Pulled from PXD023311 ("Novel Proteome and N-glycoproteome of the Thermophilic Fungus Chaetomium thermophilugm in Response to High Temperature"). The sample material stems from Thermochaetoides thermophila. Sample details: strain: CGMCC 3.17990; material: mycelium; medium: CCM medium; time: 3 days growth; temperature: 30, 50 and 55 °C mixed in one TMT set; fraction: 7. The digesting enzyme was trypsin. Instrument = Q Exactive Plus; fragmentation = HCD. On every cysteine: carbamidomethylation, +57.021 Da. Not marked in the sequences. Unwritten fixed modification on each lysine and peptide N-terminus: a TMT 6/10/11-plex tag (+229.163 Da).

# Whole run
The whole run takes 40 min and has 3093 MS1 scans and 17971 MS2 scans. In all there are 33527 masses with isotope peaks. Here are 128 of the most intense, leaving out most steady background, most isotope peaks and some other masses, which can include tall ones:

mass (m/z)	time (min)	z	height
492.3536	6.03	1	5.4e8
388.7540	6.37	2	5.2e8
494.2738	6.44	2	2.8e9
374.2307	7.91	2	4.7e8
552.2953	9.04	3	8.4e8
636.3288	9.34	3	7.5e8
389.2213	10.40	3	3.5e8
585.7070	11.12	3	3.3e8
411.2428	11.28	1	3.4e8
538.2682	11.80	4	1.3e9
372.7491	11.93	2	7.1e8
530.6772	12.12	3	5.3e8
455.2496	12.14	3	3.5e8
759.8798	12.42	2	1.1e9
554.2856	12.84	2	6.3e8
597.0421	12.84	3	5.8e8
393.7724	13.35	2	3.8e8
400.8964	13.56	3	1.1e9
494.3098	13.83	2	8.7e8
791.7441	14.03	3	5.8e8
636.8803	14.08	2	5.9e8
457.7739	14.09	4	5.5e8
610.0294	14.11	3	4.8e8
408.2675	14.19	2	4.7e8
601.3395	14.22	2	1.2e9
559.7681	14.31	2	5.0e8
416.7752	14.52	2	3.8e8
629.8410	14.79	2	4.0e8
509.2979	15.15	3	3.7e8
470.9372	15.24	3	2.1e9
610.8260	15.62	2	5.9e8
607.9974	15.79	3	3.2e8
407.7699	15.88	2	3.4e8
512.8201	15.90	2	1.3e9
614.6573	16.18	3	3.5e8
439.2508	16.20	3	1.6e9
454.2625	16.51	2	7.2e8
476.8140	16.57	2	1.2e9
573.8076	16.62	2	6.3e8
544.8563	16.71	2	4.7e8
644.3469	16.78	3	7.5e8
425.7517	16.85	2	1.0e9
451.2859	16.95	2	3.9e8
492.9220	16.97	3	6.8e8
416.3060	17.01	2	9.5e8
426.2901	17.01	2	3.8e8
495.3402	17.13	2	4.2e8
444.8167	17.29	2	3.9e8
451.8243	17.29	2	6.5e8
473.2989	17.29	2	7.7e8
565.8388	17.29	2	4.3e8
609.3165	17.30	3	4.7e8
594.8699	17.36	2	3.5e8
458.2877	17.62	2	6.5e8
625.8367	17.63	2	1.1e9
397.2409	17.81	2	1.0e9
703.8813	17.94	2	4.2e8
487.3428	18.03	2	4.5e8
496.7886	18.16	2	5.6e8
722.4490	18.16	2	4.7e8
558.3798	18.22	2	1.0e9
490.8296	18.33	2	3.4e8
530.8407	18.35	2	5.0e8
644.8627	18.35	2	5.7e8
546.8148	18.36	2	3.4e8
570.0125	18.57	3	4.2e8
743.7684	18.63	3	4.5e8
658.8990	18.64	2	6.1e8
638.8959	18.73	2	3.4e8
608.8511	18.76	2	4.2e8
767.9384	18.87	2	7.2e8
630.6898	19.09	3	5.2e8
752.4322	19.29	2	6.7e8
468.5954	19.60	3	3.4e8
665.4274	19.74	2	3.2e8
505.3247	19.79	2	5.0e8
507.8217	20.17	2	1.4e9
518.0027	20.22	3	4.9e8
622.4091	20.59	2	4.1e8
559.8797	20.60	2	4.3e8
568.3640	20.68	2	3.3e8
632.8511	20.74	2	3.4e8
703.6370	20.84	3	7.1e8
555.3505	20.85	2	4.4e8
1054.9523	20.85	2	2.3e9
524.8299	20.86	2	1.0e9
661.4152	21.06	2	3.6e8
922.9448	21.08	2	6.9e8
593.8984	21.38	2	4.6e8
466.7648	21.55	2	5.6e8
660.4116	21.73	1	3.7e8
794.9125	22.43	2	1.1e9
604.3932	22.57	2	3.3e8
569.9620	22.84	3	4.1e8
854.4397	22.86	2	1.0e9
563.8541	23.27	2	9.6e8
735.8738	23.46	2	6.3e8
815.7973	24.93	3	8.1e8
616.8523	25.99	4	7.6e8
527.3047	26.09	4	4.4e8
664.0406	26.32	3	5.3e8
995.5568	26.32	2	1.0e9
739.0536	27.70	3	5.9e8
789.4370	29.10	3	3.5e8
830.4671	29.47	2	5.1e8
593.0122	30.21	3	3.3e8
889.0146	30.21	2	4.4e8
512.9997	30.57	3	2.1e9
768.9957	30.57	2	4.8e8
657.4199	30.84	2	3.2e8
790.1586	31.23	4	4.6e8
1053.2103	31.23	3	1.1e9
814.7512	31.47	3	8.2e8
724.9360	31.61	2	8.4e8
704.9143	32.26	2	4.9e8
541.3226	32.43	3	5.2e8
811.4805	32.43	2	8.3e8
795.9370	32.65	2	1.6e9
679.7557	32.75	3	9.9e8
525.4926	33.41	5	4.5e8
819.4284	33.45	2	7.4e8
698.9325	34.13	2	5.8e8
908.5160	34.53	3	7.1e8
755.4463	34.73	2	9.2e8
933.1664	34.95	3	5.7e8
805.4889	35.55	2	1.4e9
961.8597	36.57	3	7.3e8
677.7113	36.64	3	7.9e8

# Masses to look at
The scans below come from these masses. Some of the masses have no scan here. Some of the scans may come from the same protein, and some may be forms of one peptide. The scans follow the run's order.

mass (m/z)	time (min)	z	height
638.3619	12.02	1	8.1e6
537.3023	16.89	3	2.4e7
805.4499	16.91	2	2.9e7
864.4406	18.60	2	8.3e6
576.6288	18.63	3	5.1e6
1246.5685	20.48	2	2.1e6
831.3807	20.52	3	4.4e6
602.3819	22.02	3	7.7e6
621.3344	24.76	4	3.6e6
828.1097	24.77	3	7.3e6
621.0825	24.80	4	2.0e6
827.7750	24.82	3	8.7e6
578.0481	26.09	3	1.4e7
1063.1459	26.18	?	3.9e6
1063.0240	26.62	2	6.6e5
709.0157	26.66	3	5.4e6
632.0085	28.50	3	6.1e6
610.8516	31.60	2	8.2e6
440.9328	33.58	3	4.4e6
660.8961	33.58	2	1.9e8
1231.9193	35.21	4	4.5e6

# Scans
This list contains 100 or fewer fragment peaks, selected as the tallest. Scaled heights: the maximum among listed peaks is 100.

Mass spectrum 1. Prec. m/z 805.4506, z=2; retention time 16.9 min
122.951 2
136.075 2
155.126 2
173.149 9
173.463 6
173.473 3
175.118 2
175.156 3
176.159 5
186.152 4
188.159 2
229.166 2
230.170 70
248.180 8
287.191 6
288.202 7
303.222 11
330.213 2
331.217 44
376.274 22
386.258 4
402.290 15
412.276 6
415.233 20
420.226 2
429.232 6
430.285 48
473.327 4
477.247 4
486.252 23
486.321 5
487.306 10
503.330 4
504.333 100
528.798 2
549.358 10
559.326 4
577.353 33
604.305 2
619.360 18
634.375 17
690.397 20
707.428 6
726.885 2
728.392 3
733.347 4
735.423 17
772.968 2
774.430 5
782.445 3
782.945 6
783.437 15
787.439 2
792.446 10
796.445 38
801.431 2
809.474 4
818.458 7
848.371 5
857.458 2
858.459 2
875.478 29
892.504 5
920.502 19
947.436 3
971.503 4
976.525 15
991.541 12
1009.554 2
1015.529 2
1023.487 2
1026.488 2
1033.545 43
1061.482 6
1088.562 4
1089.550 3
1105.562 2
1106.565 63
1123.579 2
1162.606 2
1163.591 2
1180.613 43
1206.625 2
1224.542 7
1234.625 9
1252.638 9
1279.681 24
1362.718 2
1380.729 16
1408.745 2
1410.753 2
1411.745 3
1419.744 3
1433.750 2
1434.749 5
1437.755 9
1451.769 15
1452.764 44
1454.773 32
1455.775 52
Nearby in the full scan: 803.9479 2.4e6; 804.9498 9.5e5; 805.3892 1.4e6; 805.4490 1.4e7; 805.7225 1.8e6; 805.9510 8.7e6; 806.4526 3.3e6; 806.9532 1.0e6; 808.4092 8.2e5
Top candidate: TVFGTGQADQK
Match confidence: 99%
Protein: MARVEL domain-containing protein (CTHT_0065350, G0SG78, Chaetomium thermophilum)
Peak annotations:
376.274 → y1
504.333 → y2
619.360 → y3
690.397 → y4
818.458 → y5
875.478 → y6
976.525 → y7
1033.545 → y8
1180.613 → y9
1279.681 → y10
331.217 → b1
430.285 → b2
577.353 → b3
634.375 → b4
735.423 → b5
792.446 → b6
920.502 → b7
991.541 → b8
1106.565 → b9
1234.625 → b10
486.321 → y2-H2O
487.306 → y2-NH3
801.431 → y5-NH3
857.458 → y6-H2O
429.232 → y6-H2O++
1015.529 → y8-H2O
1162.606 → y9-H2O
1163.591 → y9-NH3
412.276 → b2-H2O
774.430 → b6-H2O
1088.562 → b9-H2O
303.222 → a1
402.290 → a2
549.358 → a3
707.428 → a5
892.504 → a7
1206.625 → a10
796.445 → prec-H2O++
230.170 → intact tag

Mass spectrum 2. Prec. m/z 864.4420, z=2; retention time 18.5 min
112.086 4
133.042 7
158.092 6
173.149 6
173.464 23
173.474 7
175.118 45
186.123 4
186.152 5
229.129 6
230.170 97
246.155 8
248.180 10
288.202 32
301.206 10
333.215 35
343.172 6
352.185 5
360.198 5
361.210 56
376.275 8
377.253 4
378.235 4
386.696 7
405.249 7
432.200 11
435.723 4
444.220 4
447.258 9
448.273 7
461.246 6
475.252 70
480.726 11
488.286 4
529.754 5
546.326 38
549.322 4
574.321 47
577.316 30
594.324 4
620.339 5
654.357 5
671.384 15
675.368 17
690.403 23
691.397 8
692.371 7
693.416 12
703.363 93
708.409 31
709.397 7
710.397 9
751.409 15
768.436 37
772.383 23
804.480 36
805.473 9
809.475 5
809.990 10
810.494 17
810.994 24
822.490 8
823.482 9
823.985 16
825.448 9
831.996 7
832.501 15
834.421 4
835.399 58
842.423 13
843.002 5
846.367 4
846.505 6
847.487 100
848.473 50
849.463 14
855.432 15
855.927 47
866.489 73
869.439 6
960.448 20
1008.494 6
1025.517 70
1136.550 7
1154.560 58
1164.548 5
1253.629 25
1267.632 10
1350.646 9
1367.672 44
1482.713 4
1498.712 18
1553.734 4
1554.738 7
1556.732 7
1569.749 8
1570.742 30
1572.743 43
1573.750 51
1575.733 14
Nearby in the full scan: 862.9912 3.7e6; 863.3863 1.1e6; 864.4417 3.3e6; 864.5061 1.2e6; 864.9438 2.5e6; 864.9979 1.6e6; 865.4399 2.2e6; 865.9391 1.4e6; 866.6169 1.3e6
Top candidate: MNVECPPPLTNAR
Match confidence: 99%
Protein: Probable lysine--tRNA ligase, cytoplasmic (CTHT_0044380, G0S934, Chaetomium thermophilum)
Peak annotations:
175.118 → y1
246.155 → y2
360.198 → y3
461.246 → y4
671.384 → y6
768.436 → y7
1025.517 → y9
1253.629 → y11
1367.672 → y12
361.210 → b1
475.252 → b2
574.321 → b3
703.363 → b4
960.448 → b6
1154.560 → b8
1267.632 → b9
1482.713 → b11
158.092 → y1-NH3
229.129 → y2-NH3
343.172 → y3-NH3
444.220 → y4-NH3
654.357 → y6-NH3
751.409 → y7-NH3
1008.494 → y9-NH3
1350.646 → y12-NH3
846.367 → b5-NH3
1136.550 → b8-H2O
333.215 → a1
447.258 → a2
546.326 → a3
675.368 → a4
855.432 → prec-H2O++
855.927 → prec-NH3++
405.249 → int(PPPL)
594.324 → int(PPLTNA)
620.339 → int(PPPLTN)
112.086 → imm(R-NH3)
133.042 → imm(C(cam))
230.170 → intact tag

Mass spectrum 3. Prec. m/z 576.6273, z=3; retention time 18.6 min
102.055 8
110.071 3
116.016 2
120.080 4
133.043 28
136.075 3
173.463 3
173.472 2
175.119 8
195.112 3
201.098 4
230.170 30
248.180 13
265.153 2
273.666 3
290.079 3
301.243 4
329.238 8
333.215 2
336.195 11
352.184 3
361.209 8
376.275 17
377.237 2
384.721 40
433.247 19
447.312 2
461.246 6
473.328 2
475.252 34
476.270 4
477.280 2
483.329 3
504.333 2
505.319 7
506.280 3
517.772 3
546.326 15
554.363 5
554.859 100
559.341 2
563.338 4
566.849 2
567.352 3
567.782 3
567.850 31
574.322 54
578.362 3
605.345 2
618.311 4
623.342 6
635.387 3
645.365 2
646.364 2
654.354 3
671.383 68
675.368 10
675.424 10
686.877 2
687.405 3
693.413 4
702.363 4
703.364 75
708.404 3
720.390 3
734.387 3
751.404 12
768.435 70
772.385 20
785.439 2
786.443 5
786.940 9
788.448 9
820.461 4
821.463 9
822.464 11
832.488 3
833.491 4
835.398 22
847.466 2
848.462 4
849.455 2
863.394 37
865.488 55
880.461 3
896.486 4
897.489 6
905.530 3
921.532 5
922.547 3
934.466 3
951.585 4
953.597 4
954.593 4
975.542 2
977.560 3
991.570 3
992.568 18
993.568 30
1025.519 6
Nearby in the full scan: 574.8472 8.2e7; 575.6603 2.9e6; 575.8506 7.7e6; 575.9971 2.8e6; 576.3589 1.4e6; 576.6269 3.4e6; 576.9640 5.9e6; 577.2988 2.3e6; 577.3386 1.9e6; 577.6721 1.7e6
The same neutral mass as scan 2, in a different charge state and at about the same time. Recurring here: scan 2's b2, b3, b4, y1, y4, y6, y7 and y9.
Top candidate: MNVECPPPLTNAR
Match confidence: 99%
Protein: Probable lysine--tRNA ligase, cytoplasmic (CTHT_0044380, G0S934, Chaetomium thermophilum)
Peak annotations:
175.119 → y1
461.246 → y4
671.383 → y6
336.195 → y6++
768.435 → y7
384.721 → y7++
865.488 → y8
433.247 → y8++
1025.519 → y9
361.209 → b1
475.252 → b2
574.322 → b3
703.364 → b4
863.394 → b5
654.354 → y6-NH3
751.404 → y7-NH3
848.462 → y8-NH3
618.311 → y11-H2O++
333.215 → a1
546.326 → a3
675.368 → a4
835.398 → a5
195.112 → int(PP)
290.079 → int(EC)
102.055 → imm(E)
133.043 → imm(C(cam))
230.170 → intact tag

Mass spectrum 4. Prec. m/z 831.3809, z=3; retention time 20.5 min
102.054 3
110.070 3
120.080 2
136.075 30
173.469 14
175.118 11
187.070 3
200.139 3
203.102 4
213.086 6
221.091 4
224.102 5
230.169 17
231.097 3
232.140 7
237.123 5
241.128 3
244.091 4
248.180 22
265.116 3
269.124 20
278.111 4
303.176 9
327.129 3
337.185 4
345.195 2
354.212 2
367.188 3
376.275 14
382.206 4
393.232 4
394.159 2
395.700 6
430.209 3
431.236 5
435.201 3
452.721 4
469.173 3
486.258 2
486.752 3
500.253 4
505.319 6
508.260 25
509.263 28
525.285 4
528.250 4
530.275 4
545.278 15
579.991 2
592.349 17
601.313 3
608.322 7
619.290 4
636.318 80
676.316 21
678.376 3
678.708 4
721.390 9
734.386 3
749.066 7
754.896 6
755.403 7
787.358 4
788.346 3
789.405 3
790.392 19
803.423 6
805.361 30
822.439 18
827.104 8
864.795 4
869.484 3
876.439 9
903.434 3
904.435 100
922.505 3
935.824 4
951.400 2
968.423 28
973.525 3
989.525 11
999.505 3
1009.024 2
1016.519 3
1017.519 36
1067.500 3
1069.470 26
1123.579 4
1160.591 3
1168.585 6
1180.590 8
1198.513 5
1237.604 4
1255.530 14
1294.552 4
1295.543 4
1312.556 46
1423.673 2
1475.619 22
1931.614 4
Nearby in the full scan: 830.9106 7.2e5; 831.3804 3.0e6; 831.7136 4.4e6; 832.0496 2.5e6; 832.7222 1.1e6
Top candidate: YDQPGNIYGGETYEMNQAGR
Match confidence: 99%
Protein: MARVEL domain-containing protein (CTHT_0065350, G0SG78, Chaetomium thermophilum)
Peak annotations:
175.118 → y1
232.140 → y2
303.176 → y3
431.236 → y4
545.278 → y5
676.316 → y6
805.361 → y7
968.423 → y8
1069.470 → y9
1198.513 → y10
1255.530 → y11
1312.556 → y12
1475.619 → y13
393.232 → b1
508.260 → b2
636.318 → b3
790.392 → b5
904.435 → b6
1017.519 → b7
1180.590 → b8
1237.604 → b9
1423.673 → b11
528.250 → y5-NH3
951.400 → y8-NH3
1294.552 → y12-H2O
619.290 → b3-NH3
999.505 → b7-H2O
608.322 → a3
876.439 → a6
989.525 → a7
187.070 → int(GE)
203.102 → int(ET-CO)
213.086 → int(ET-H2O)
221.091 → int(YG)
231.097 → int(ET)
237.123 → int(TY-CO)
244.091 → int(DQ)
265.116 → int(TY)
269.124 → int(PGN)
278.111 → int(YGG)
382.206 → int(PGNI)
394.159 → int(ETY)
102.054 → imm(E)
136.075 → imm(Y)
230.169 → intact tag

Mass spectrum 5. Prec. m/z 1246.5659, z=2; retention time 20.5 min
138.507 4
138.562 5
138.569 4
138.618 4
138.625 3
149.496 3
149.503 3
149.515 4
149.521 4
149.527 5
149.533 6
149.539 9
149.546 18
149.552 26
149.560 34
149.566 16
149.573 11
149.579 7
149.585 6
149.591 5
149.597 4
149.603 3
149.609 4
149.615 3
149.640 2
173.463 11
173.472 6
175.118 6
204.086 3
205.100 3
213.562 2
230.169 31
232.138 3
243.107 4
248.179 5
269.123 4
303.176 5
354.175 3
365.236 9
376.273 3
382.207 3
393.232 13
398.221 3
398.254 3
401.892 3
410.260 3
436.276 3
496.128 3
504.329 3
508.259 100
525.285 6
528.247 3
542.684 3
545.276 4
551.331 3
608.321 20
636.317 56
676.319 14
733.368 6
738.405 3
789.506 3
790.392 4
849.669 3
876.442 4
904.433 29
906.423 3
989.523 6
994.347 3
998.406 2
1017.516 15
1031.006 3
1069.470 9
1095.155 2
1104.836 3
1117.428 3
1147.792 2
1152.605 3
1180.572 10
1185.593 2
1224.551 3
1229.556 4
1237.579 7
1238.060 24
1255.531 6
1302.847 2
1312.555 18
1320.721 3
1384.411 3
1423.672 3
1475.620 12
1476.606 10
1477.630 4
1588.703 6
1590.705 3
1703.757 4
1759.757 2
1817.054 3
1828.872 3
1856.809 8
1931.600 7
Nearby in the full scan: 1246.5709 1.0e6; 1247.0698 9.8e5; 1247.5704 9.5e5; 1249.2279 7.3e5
Same neutral mass as scan 4, at another charge and at about the same time. Recurring here: that scan's y2, y3, y5, y6, y9, y11, y12 and y13.
Top candidate: YDQPGNIYGGETYEMNQAGR
Match confidence: 99%
Protein: MARVEL domain-containing protein (CTHT_0065350, G0SG78, Chaetomium thermophilum)
Peak annotations:
175.118 → y1
232.138 → y2
303.176 → y3
545.276 → y5
676.319 → y6
1069.470 → y9
1255.531 → y11
1312.555 → y12
1475.620 → y13
1588.703 → y14
1759.757 → y16
1856.809 → y17
393.232 → b1
508.259 → b2
636.317 → b3
733.368 → b4
790.392 → b5
904.433 → b6
1017.516 → b7
1180.572 → b8
1423.672 → b11
528.247 → y5-NH3
365.236 → a1
608.321 → a3
876.442 → a6
989.523 → a7
1238.060 → prec-NH3++
243.107 → int(NQ)
269.123 → int(PGN)
382.207 → int(PGNI)
230.169 → intact tag

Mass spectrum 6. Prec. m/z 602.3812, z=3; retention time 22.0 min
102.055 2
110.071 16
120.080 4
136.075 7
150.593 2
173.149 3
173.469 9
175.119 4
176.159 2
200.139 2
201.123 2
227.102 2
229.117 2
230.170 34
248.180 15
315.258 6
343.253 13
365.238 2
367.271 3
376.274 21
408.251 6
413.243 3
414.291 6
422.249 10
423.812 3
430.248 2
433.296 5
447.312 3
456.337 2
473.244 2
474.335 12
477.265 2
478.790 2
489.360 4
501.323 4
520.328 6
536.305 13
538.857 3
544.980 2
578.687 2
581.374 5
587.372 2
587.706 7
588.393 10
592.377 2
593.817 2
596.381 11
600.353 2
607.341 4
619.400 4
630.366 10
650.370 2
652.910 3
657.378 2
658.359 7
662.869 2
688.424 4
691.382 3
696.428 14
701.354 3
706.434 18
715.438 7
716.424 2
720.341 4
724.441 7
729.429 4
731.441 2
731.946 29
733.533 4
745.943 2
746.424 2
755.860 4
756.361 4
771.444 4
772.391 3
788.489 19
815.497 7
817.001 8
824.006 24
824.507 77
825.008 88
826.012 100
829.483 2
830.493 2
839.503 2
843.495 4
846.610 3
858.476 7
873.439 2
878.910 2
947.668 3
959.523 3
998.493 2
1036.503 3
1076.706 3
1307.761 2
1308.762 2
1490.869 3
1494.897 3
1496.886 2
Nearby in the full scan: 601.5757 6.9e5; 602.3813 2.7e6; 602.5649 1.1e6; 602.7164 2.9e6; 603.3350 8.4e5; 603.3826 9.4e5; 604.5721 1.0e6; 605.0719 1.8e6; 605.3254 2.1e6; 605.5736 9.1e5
Top candidate: LASEVETLKK
Match confidence: 99%
Protein: Coronin (CTHT_0070970, G0SFI7, Chaetomium thermophilum)
Peak annotations:
376.274 → y1
733.533 → y2
367.271 → y2++
846.610 → y3
423.812 → y3++
947.668 → y4
474.335 → y4++
1076.706 → y5
538.857 → y5++
588.393 → y6++
652.910 → y7++
696.428 → y8++
731.946 → y9++
343.253 → b1
414.291 → b2
501.323 → b3
630.366 → b4
729.429 → b5
858.476 → b6
959.523 → b7
715.438 → b9++
706.434 → b9-H2O++
315.258 → a1
596.381 → prec-H2O+++
102.055 → imm(E)
230.170 → intact tag

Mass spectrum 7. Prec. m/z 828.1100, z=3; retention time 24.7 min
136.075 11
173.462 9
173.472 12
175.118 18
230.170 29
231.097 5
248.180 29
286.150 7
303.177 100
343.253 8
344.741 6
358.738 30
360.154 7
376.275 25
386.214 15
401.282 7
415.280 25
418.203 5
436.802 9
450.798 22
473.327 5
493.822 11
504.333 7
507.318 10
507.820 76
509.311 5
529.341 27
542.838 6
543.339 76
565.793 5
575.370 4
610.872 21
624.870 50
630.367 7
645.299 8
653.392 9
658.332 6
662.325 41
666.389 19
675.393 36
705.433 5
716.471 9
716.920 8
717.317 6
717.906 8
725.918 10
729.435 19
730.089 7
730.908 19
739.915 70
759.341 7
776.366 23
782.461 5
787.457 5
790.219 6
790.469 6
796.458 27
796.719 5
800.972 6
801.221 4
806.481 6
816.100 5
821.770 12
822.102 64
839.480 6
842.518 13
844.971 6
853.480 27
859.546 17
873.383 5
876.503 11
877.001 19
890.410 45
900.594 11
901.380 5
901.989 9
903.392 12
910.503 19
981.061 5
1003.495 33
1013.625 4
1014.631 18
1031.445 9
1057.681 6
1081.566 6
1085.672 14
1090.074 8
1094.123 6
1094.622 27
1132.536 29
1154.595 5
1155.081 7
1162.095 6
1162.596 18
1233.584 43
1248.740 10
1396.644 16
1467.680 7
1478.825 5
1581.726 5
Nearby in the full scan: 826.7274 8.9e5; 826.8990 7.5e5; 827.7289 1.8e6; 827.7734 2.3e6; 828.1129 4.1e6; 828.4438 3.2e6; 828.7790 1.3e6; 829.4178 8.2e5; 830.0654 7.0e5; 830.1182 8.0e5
Top candidate: KEIANAYTELNNPFDQR with an M+1 precursor
Match confidence: 99%
Protein: Probable lysine--tRNA ligase, cytoplasmic (CTHT_0044380, G0S934, Chaetomium thermophilum)
Peak annotations:
175.118 → y1
303.177 → y2
418.203 → y3
662.325 → y5
776.366 → y6
890.410 → y7
1003.495 → y8
1132.536 → y9
1233.584 → y10
1396.644 → y11
1467.680 → y12
1581.726 → y13
716.471 → b2
358.738 → b2++
415.280 → b3++
900.594 → b4
450.798 → b4++
1014.631 → b5
507.820 → b5++
1085.672 → b6
543.339 → b6++
1248.740 → b7
624.870 → b7++
675.393 → b8++
1478.825 → b9
739.915 → b9++
796.458 → b10++
853.480 → b11++
910.503 → b12++
1090.074 → b15++
286.150 → y2-NH3
645.299 → y5-NH3
759.341 → y6-NH3
873.383 → y7-NH3
666.389 → b8-H2O++
730.908 → b9-H2O++
787.457 → b10-H2O++
844.971 → b11-NH3++
901.989 → b12-NH3++
1081.566 → b15-NH3++
1057.681 → a6
821.770 → prec-H2O+++
822.102 → prec-NH3+++
231.097 → int(TE)
360.154 → int(PFD)
136.075 → imm(Y)
230.170 → intact tag

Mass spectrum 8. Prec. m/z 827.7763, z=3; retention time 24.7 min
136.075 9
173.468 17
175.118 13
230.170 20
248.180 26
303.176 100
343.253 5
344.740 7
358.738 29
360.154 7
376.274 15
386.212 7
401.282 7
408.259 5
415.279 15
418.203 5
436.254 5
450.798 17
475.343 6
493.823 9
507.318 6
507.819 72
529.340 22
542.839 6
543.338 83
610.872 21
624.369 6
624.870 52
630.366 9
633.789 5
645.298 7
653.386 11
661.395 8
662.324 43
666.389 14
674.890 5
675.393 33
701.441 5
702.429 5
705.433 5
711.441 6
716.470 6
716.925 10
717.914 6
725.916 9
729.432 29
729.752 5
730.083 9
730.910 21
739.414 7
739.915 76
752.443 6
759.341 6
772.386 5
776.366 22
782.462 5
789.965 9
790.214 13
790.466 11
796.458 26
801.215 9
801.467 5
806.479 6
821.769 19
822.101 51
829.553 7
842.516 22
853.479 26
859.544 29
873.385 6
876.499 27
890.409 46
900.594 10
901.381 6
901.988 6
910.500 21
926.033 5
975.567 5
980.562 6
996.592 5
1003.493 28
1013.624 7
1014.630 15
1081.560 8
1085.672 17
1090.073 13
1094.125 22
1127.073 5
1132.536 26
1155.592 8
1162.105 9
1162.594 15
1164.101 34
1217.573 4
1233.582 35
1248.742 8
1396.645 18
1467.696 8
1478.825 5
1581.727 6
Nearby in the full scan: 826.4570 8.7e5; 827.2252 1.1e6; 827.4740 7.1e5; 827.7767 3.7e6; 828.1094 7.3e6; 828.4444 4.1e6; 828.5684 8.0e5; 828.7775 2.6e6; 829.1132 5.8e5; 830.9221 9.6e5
Top candidate: KEIANAYTELNNPFDQR
Match confidence: 99%
Protein: Probable lysine--tRNA ligase, cytoplasmic (CTHT_0044380, G0S934, Chaetomium thermophilum)
Peak annotations:
175.118 → y1
303.176 → y2
418.203 → y3
662.324 → y5
776.366 → y6
890.409 → y7
1003.493 → y8
1132.536 → y9
1233.582 → y10
1396.645 → y11
1467.696 → y12
1581.727 → y13
716.470 → b2
358.738 → b2++
829.553 → b3
415.279 → b3++
900.594 → b4
450.798 → b4++
1014.630 → b5
507.819 → b5++
1085.672 → b6
543.338 → b6++
1248.742 → b7
624.870 → b7++
675.393 → b8++
1478.825 → b9
739.915 → b9++
796.458 → b10++
853.479 → b11++
910.500 → b12++
1090.073 → b15++
645.298 → y5-NH3
759.341 → y6-NH3
873.385 → y7-NH3
666.389 → b8-H2O++
730.910 → b9-H2O++
901.988 → b12-NH3++
1081.560 → b15-NH3++
821.769 → prec-H2O+++
822.101 → prec-NH3+++
360.154 → int(PFD)
136.075 → imm(Y)
230.170 → intact tag

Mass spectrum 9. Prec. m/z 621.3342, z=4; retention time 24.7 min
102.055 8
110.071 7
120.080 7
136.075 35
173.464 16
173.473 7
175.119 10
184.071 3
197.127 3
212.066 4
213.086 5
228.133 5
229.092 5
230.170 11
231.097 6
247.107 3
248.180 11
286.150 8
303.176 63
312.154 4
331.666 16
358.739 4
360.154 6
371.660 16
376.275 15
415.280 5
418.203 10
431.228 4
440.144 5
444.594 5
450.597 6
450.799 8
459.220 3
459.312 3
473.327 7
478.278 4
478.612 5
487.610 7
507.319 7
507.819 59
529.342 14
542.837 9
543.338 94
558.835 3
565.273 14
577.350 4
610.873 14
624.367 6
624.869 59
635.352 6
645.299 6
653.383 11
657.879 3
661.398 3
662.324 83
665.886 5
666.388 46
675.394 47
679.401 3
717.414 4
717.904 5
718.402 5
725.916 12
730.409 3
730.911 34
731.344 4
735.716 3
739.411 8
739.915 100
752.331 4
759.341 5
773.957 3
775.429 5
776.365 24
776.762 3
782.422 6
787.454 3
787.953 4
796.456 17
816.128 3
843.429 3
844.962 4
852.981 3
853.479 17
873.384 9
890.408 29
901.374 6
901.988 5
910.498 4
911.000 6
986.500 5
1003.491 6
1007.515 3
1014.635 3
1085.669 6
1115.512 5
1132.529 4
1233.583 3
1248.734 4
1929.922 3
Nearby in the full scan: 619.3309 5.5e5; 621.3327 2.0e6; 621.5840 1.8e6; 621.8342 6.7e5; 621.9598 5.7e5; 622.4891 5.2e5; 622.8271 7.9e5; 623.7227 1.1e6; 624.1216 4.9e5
Top candidate: KEIANAYTELNNPFDQR with an M+1 precursor
Match confidence: 99%
Protein: Probable lysine--tRNA ligase, cytoplasmic (CTHT_0044380, G0S934, Chaetomium thermophilum)
Peak annotations:
175.119 → y1
303.176 → y2
418.203 → y3
565.273 → y4
662.324 → y5
331.666 → y5++
776.365 → y6
890.408 → y7
1003.491 → y8
1132.529 → y9
1233.583 → y10
358.739 → b2++
415.280 → b3++
450.799 → b4++
1014.635 → b5
507.819 → b5++
1085.669 → b6
543.338 → b6++
1248.734 → b7
624.869 → b7++
675.394 → b8++
739.915 → b9++
796.456 → b10++
853.479 → b11++
910.498 → b12++
286.150 → y2-NH3
645.299 → y5-NH3
759.341 → y6-NH3
873.384 → y7-NH3
1115.512 → y9-NH3
666.388 → b8-H2O++
730.911 → b9-H2O++
787.454 → b10-H2O++
844.962 → b11-NH3++
901.988 → b12-NH3++
213.086 → int(TE-H2O)
228.133 → int(LN)
229.092 → int(NN)
231.097 → int(TE)
360.154 → int(PFD)
102.055 → imm(E)
120.080 → imm(F)
136.075 → imm(Y)
230.170 → intact tag
787.953 → b10-H2O++ isotope
911.000 → b12++ isotope

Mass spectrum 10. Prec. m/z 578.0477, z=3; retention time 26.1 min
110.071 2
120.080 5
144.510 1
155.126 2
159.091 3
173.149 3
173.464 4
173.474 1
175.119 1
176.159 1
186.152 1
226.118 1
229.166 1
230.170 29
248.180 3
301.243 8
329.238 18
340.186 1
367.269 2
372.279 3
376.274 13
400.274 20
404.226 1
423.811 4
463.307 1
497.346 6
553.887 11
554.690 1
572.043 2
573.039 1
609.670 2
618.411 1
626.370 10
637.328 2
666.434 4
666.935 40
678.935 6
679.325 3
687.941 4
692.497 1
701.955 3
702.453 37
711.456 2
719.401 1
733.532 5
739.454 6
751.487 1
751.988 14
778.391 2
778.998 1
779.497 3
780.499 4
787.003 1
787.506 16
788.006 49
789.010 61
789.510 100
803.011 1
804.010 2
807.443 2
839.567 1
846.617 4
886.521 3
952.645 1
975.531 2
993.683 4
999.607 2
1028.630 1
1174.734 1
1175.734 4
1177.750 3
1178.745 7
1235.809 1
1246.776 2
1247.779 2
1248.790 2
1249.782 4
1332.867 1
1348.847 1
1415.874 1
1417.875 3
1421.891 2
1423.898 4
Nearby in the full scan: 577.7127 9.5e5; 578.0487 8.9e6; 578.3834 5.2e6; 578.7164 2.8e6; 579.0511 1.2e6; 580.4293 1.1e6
Top candidate: VAPELFLKK
Match confidence: 99%
Protein: Probable lysine--tRNA ligase, cytoplasmic (CTHT_0044380, G0S934, Chaetomium thermophilum)
Peak annotations:
376.274 → y1
733.532 → y2
367.269 → y2++
846.617 → y3
423.811 → y3++
993.683 → y4
497.346 → y4++
553.887 → y5++
1235.809 → y6
618.411 → y6++
1332.867 → y7
666.935 → y7++
702.453 → y8++
329.238 → b1
400.274 → b2
626.370 → b4
739.454 → b5
886.521 → b6
999.607 → b7
678.935 → b8++
301.243 → a1
372.279 → a2
711.456 → a5
572.043 → prec-H2O+++
340.186 → int(PEL)
120.080 → imm(F)
230.170 → intact tag
Probable second peptide in the scan: GYGGDVWFPQPAPADHVLR (4+), giving y1 175.119, b5 679.325, b6 778.391, y7 807.443, y9 975.531

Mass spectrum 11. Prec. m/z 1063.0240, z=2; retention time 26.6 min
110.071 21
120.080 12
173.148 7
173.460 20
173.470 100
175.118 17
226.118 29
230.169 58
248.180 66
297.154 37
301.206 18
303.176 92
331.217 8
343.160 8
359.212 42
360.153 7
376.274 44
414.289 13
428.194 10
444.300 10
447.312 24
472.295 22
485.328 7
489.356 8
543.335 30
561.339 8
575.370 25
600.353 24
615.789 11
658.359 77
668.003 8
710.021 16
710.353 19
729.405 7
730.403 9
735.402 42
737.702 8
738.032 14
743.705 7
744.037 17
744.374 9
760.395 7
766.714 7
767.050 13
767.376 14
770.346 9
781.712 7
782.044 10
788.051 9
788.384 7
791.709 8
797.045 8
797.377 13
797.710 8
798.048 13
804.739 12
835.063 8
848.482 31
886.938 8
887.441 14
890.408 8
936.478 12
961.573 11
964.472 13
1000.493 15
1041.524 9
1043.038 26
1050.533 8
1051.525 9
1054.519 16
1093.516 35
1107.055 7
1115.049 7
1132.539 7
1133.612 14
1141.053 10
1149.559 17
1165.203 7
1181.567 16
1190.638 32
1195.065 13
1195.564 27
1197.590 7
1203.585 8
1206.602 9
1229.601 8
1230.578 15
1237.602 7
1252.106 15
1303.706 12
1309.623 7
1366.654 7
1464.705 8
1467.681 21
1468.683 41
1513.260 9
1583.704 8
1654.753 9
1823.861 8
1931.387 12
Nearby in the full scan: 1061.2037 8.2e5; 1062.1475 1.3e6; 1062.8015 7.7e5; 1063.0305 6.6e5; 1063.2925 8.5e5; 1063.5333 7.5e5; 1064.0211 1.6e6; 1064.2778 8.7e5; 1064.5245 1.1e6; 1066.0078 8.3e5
Relative to scan 8, the neutral mass is about 356.27 Da lighter. The peaks in common include scan 8's y1, y2, y7, y9 and y12. Moved by the same mass: that scan's b5 to 658.359 (b4 here).
Top candidate: EIAN(+0.98)AYTELNNPFDQR
Match confidence: 99%
Protein: Probable lysine--tRNA ligase, cytoplasmic (CTHT_0044380, G0S934, Chaetomium thermophilum)
Peak annotations:
175.118 → y1
303.176 → y2
890.408 → y7
1132.539 → y9
1467.681 → y12
359.212 → b1
472.295 → b2
543.335 → b3
658.359 → b4
331.217 → a1
444.300 → a2
360.153 → int(PFD)
120.080 → imm(F)
230.169 → intact tag

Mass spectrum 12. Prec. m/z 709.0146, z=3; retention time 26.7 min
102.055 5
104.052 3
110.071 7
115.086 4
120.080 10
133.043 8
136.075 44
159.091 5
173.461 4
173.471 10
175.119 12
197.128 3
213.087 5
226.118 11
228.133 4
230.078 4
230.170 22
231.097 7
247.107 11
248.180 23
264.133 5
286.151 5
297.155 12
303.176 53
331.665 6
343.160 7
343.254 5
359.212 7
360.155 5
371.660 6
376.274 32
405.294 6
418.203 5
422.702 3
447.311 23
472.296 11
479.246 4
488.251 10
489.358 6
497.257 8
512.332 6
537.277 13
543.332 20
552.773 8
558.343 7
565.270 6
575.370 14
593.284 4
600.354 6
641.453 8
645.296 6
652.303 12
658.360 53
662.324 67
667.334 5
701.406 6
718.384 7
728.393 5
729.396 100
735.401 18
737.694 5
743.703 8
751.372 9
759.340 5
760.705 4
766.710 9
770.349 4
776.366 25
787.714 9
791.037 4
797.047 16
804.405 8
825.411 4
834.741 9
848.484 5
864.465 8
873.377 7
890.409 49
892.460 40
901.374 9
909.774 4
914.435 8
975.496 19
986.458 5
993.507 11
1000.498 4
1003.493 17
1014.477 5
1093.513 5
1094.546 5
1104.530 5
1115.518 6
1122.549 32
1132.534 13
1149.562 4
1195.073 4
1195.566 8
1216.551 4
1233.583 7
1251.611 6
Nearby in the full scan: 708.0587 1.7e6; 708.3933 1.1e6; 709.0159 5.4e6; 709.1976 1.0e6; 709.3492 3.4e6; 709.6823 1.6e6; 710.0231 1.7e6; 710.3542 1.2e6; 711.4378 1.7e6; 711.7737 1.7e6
Same neutral mass as scan 11, at another charge and at about the same time. Recurring here: scan 11's b1, b2, b3, b4, y1, y2, y7 and y9.
Top candidate: EIAN(+0.98)AYTELNNPFDQR
Match confidence: 99%
Protein: Probable lysine--tRNA ligase, cytoplasmic (CTHT_0044380, G0S934, Chaetomium thermophilum)
Peak annotations:
175.119 → y1
303.176 → y2
418.203 → y3
565.270 → y4
662.324 → y5
331.665 → y5++
776.366 → y6
890.409 → y7
1003.493 → y8
1132.534 → y9
1233.583 → y10
359.212 → b1
472.296 → b2
543.332 → b3
658.360 → b4
729.396 → b5
892.460 → b6
993.507 → b7
1122.549 → b8
286.151 → y2-NH3
645.296 → y5-NH3
759.340 → y6-NH3
873.377 → y7-NH3
986.458 → y8-NH3
1115.518 → y9-NH3
1216.551 → y10-NH3
975.496 → b7-H2O
1104.530 → b8-H2O
701.406 → a5
864.465 → a6
213.087 → int(TE-H2O)
228.133 → int(LN)
231.097 → int(TE)
360.155 → int(PFD)
102.055 → imm(E)
120.080 → imm(F)
136.075 → imm(Y)
230.170 → intact tag

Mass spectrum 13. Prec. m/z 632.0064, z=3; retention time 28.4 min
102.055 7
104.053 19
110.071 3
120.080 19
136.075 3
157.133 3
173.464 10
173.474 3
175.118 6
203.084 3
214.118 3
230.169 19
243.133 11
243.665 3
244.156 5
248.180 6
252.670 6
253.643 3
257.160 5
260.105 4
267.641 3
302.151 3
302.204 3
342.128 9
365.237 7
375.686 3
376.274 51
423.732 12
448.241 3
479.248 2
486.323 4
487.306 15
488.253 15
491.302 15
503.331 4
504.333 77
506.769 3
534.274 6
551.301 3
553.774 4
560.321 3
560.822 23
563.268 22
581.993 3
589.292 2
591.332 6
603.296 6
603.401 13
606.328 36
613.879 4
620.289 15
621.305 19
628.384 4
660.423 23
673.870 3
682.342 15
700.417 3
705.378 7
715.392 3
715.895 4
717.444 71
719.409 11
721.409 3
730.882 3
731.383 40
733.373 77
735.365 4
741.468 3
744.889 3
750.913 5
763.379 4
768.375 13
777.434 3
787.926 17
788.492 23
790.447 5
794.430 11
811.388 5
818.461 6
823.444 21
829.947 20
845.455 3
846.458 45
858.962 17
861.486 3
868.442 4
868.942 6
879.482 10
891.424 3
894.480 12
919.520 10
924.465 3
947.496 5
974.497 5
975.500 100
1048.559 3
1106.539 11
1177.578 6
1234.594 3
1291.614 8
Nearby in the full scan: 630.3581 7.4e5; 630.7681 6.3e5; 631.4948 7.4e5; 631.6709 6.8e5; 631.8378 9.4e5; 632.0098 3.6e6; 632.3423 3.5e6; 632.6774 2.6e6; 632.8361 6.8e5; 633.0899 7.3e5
Top candidate: MSN(+0.98)GLLEMAGGVQK
Match confidence: 99%
Protein: Reductase-like protein (CTHT_0068090, G0SGZ3, Chaetomium thermophilum)
Peak annotations:
376.274 → y1
504.333 → y2
252.670 → y2++
603.401 → y3
302.204 → y3++
660.423 → y4
717.444 → y5
919.520 → y7
1048.559 → y8
448.241 → b2
563.268 → b3
620.289 → b4
733.373 → b5
846.458 → b6
975.500 → b7
1106.539 → b8
1177.578 → b9
1234.594 → b10
1291.614 → b11
486.323 → y2-H2O
487.306 → y2-NH3
244.156 → y2-NH3++
700.417 → y5-NH3
705.378 → a5
818.461 → a6
203.084 → int(MA)
214.118 → int(GGV)
243.133 → int(LE)
260.105 → int(MAG)
102.055 → imm(E)
104.053 → imm(M)
230.169 → intact tag

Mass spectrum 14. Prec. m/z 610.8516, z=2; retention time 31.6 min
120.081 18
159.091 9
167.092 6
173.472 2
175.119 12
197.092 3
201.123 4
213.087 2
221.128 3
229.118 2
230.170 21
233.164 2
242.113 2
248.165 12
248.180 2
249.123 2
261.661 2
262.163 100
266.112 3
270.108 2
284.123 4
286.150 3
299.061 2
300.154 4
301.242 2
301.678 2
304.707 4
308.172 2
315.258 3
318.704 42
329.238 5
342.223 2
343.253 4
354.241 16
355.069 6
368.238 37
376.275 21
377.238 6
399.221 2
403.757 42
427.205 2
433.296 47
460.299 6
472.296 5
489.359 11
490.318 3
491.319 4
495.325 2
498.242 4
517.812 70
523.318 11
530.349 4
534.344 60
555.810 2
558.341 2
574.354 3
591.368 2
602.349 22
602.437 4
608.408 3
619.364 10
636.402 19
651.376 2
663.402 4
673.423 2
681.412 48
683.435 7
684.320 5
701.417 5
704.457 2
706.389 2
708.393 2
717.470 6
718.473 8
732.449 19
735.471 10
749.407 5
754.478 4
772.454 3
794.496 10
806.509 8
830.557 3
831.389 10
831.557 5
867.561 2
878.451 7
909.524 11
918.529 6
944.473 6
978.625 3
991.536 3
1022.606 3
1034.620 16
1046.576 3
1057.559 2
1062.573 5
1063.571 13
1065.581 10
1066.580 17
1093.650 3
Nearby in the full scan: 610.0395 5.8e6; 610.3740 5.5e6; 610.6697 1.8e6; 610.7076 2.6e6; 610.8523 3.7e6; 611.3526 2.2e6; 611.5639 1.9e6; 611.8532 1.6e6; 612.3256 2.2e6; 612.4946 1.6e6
Top candidate: IEFLWQR
Match confidence: 90%
Protein: Zinc finger domain-containing protein (CTHT_0035280, G0S6R0, Chaetomium thermophilum)
Peak annotations:
175.119 → y1
749.407 → y5
878.451 → y6
343.253 → b1
472.296 → b2
619.364 → b3
732.449 → b4
918.529 → b5
1046.576 → b6
286.150 → y2-NH3
315.258 → a1
591.368 → a3
704.457 → a4
120.081 → imm(F)
159.091 → imm(W)
230.170 → intact tag
Probable second peptide in the scan: FPQVAATGDGPDIIFWAHDR (4+), giving y3 427.205, y4 498.242, b3 602.349, y5 684.320, b4 701.417, b5 772.454, y6 831.389, y7 944.473, y8 1057.559

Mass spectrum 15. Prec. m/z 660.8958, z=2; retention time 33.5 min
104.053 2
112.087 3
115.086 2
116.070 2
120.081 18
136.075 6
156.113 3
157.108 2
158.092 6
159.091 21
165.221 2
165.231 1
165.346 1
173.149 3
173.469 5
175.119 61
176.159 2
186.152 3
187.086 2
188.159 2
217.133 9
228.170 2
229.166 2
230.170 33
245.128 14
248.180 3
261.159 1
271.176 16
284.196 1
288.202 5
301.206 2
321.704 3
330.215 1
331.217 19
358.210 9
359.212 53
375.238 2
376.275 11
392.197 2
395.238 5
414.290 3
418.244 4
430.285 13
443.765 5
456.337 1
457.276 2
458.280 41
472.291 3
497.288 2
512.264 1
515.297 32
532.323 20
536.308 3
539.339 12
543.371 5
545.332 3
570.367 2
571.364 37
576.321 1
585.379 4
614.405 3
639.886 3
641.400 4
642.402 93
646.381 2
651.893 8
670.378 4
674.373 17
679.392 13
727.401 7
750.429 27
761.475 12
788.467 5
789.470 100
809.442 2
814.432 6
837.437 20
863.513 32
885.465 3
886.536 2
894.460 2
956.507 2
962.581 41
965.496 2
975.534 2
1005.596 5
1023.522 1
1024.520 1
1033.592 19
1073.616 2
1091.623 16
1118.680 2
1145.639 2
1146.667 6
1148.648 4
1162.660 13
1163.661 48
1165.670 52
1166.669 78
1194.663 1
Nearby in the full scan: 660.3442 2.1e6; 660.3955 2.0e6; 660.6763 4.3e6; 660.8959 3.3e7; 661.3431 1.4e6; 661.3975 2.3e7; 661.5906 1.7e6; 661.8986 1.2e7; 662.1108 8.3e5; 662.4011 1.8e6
Top candidate: EVIAFPFLR
Match confidence: 99%
Protein: Probable lysine--tRNA ligase, cytoplasmic (CTHT_0044380, G0S934, Chaetomium thermophilum)
Peak annotations:
175.119 → y1
288.202 → y2
532.323 → y4
679.392 → y5
750.429 → y6
863.513 → y7
962.581 → y8
359.212 → b1
458.280 → b2
571.364 → b3
642.402 → b4
789.470 → b5
1033.592 → b7
1146.667 → b8
157.108 → y1-H2O
158.092 → y1-NH3
271.176 → y2-NH3
418.244 → y3-NH3
515.297 → y4-NH3
331.217 → a1
430.285 → a2
543.371 → a3
614.405 → a4
761.475 → a5
1005.596 → a7
1118.680 → a8
651.893 → prec-H2O++
217.133 → int(FP-CO)
245.128 → int(FP)
261.159 → int(FL)
284.196 → int(VIA)
358.210 → int(PFL)
392.197 → int(FPF)
112.087 → imm(R-NH3)
120.081 → imm(F)
230.170 → intact tag

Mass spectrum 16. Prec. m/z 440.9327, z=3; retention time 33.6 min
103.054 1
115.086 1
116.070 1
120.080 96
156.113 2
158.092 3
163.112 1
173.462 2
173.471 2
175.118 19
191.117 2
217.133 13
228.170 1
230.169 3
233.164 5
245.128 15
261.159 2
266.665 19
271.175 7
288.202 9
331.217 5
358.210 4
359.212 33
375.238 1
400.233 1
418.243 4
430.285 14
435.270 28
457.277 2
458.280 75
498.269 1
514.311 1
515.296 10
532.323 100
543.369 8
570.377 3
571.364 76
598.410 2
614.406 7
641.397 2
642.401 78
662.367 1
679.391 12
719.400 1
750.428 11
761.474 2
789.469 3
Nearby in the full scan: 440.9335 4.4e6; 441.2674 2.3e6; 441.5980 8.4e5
Same neutral mass as scan 15, in a different charge state and at about the same time. Recurring here: scan 15's b3, b4, b5, y1, y2, y4, y5 and y6.
Top candidate: EVIAFPFLR
Match confidence: 99%
Protein: Probable lysine--tRNA ligase, cytoplasmic (CTHT_0044380, G0S934, Chaetomium thermophilum)
Peak annotations:
175.118 → y1
288.202 → y2
435.270 → y3
532.323 → y4
266.665 → y4++
679.391 → y5
750.428 → y6
359.212 → b1
458.280 → b2
571.364 → b3
642.401 → b4
789.469 → b5
158.092 → y1-NH3
271.175 → y2-NH3
418.243 → y3-NH3
514.311 → y4-H2O
515.296 → y4-NH3
662.367 → y5-NH3
331.217 → a1
430.285 → a2
543.369 → a3
614.406 → a4
761.474 → a5
217.133 → int(FP-CO)
233.164 → int(FL-CO)
245.128 → int(FP)
261.159 → int(FL)
358.210 → int(PFL)
120.080 → imm(F)
230.169 → intact tag

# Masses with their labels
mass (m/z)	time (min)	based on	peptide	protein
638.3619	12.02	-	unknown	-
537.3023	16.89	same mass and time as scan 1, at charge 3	TVFGTGQADQK	MARVEL domain-containing protein (G0SG78)
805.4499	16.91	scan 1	TVFGTGQADQK	MARVEL domain-containing protein (G0SG78)
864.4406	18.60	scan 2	MNVECPPPLTNAR	Probable lysine--tRNA ligase, cytoplasmic (G0S934)
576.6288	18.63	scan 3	MNVECPPPLTNAR	Probable lysine--tRNA ligase, cytoplasmic (G0S934)
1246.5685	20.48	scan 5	YDQPGNIYGGETYEMNQAGR	MARVEL domain-containing protein (G0SG78)
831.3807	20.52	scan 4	YDQPGNIYGGETYEMNQAGR	MARVEL domain-containing protein (G0SG78)
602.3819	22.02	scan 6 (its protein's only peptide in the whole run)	LASEVETLKK	Coronin (G0SFI7) (rests on one peptide)
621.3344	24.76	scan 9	KEIANAYTELNNPFDQR with an M+1 precursor	Probable lysine--tRNA ligase, cytoplasmic (G0S934)
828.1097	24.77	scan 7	KEIANAYTELNNPFDQR with an M+1 precursor	Probable lysine--tRNA ligase, cytoplasmic (G0S934)
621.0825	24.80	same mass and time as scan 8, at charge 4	KEIANAYTELNNPFDQR	Probable lysine--tRNA ligase, cytoplasmic (G0S934)
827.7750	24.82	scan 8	KEIANAYTELNNPFDQR	Probable lysine--tRNA ligase, cytoplasmic (G0S934)
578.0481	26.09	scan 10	VAPELFLKK	Probable lysine--tRNA ligase, cytoplasmic (G0S934)
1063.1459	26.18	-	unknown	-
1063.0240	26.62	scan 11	EIAN(+0.98)AYTELNNPFDQR	Probable lysine--tRNA ligase, cytoplasmic (G0S934)
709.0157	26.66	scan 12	EIAN(+0.98)AYTELNNPFDQR	Probable lysine--tRNA ligase, cytoplasmic (G0S934)
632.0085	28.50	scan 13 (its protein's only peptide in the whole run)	MSN(+0.98)GLLEMAGGVQK	Reductase-like protein (G0SGZ3) (rests on one peptide)
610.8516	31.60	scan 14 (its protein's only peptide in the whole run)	IEFLWQR	Zinc finger domain-containing protein (G0S6R0) (rests on one peptide)
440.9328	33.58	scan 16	EVIAFPFLR	Probable lysine--tRNA ligase, cytoplasmic (G0S934)
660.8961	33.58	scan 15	EVIAFPFLR	Probable lysine--tRNA ligase, cytoplasmic (G0S934)
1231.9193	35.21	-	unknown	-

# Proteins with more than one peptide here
- Scans 1, 4 and 5: 2 peptides of MARVEL domain-containing protein (CTHT_0065350, G0SG78, Chaetomium thermophilum). These scans cover residues 114-124 and 279-298 of its 313 residues.
- Scans 2, 3, 7, 8, 9, 10, 11, 12, 15 and 16: 5 peptides of Probable lysine--tRNA ligase, cytoplasmic (CTHT_0044380, G0S934, Chaetomium thermophilum). These scans cover residues 317-325, 447-459, 510-526 and 583-591 of its 656 residues.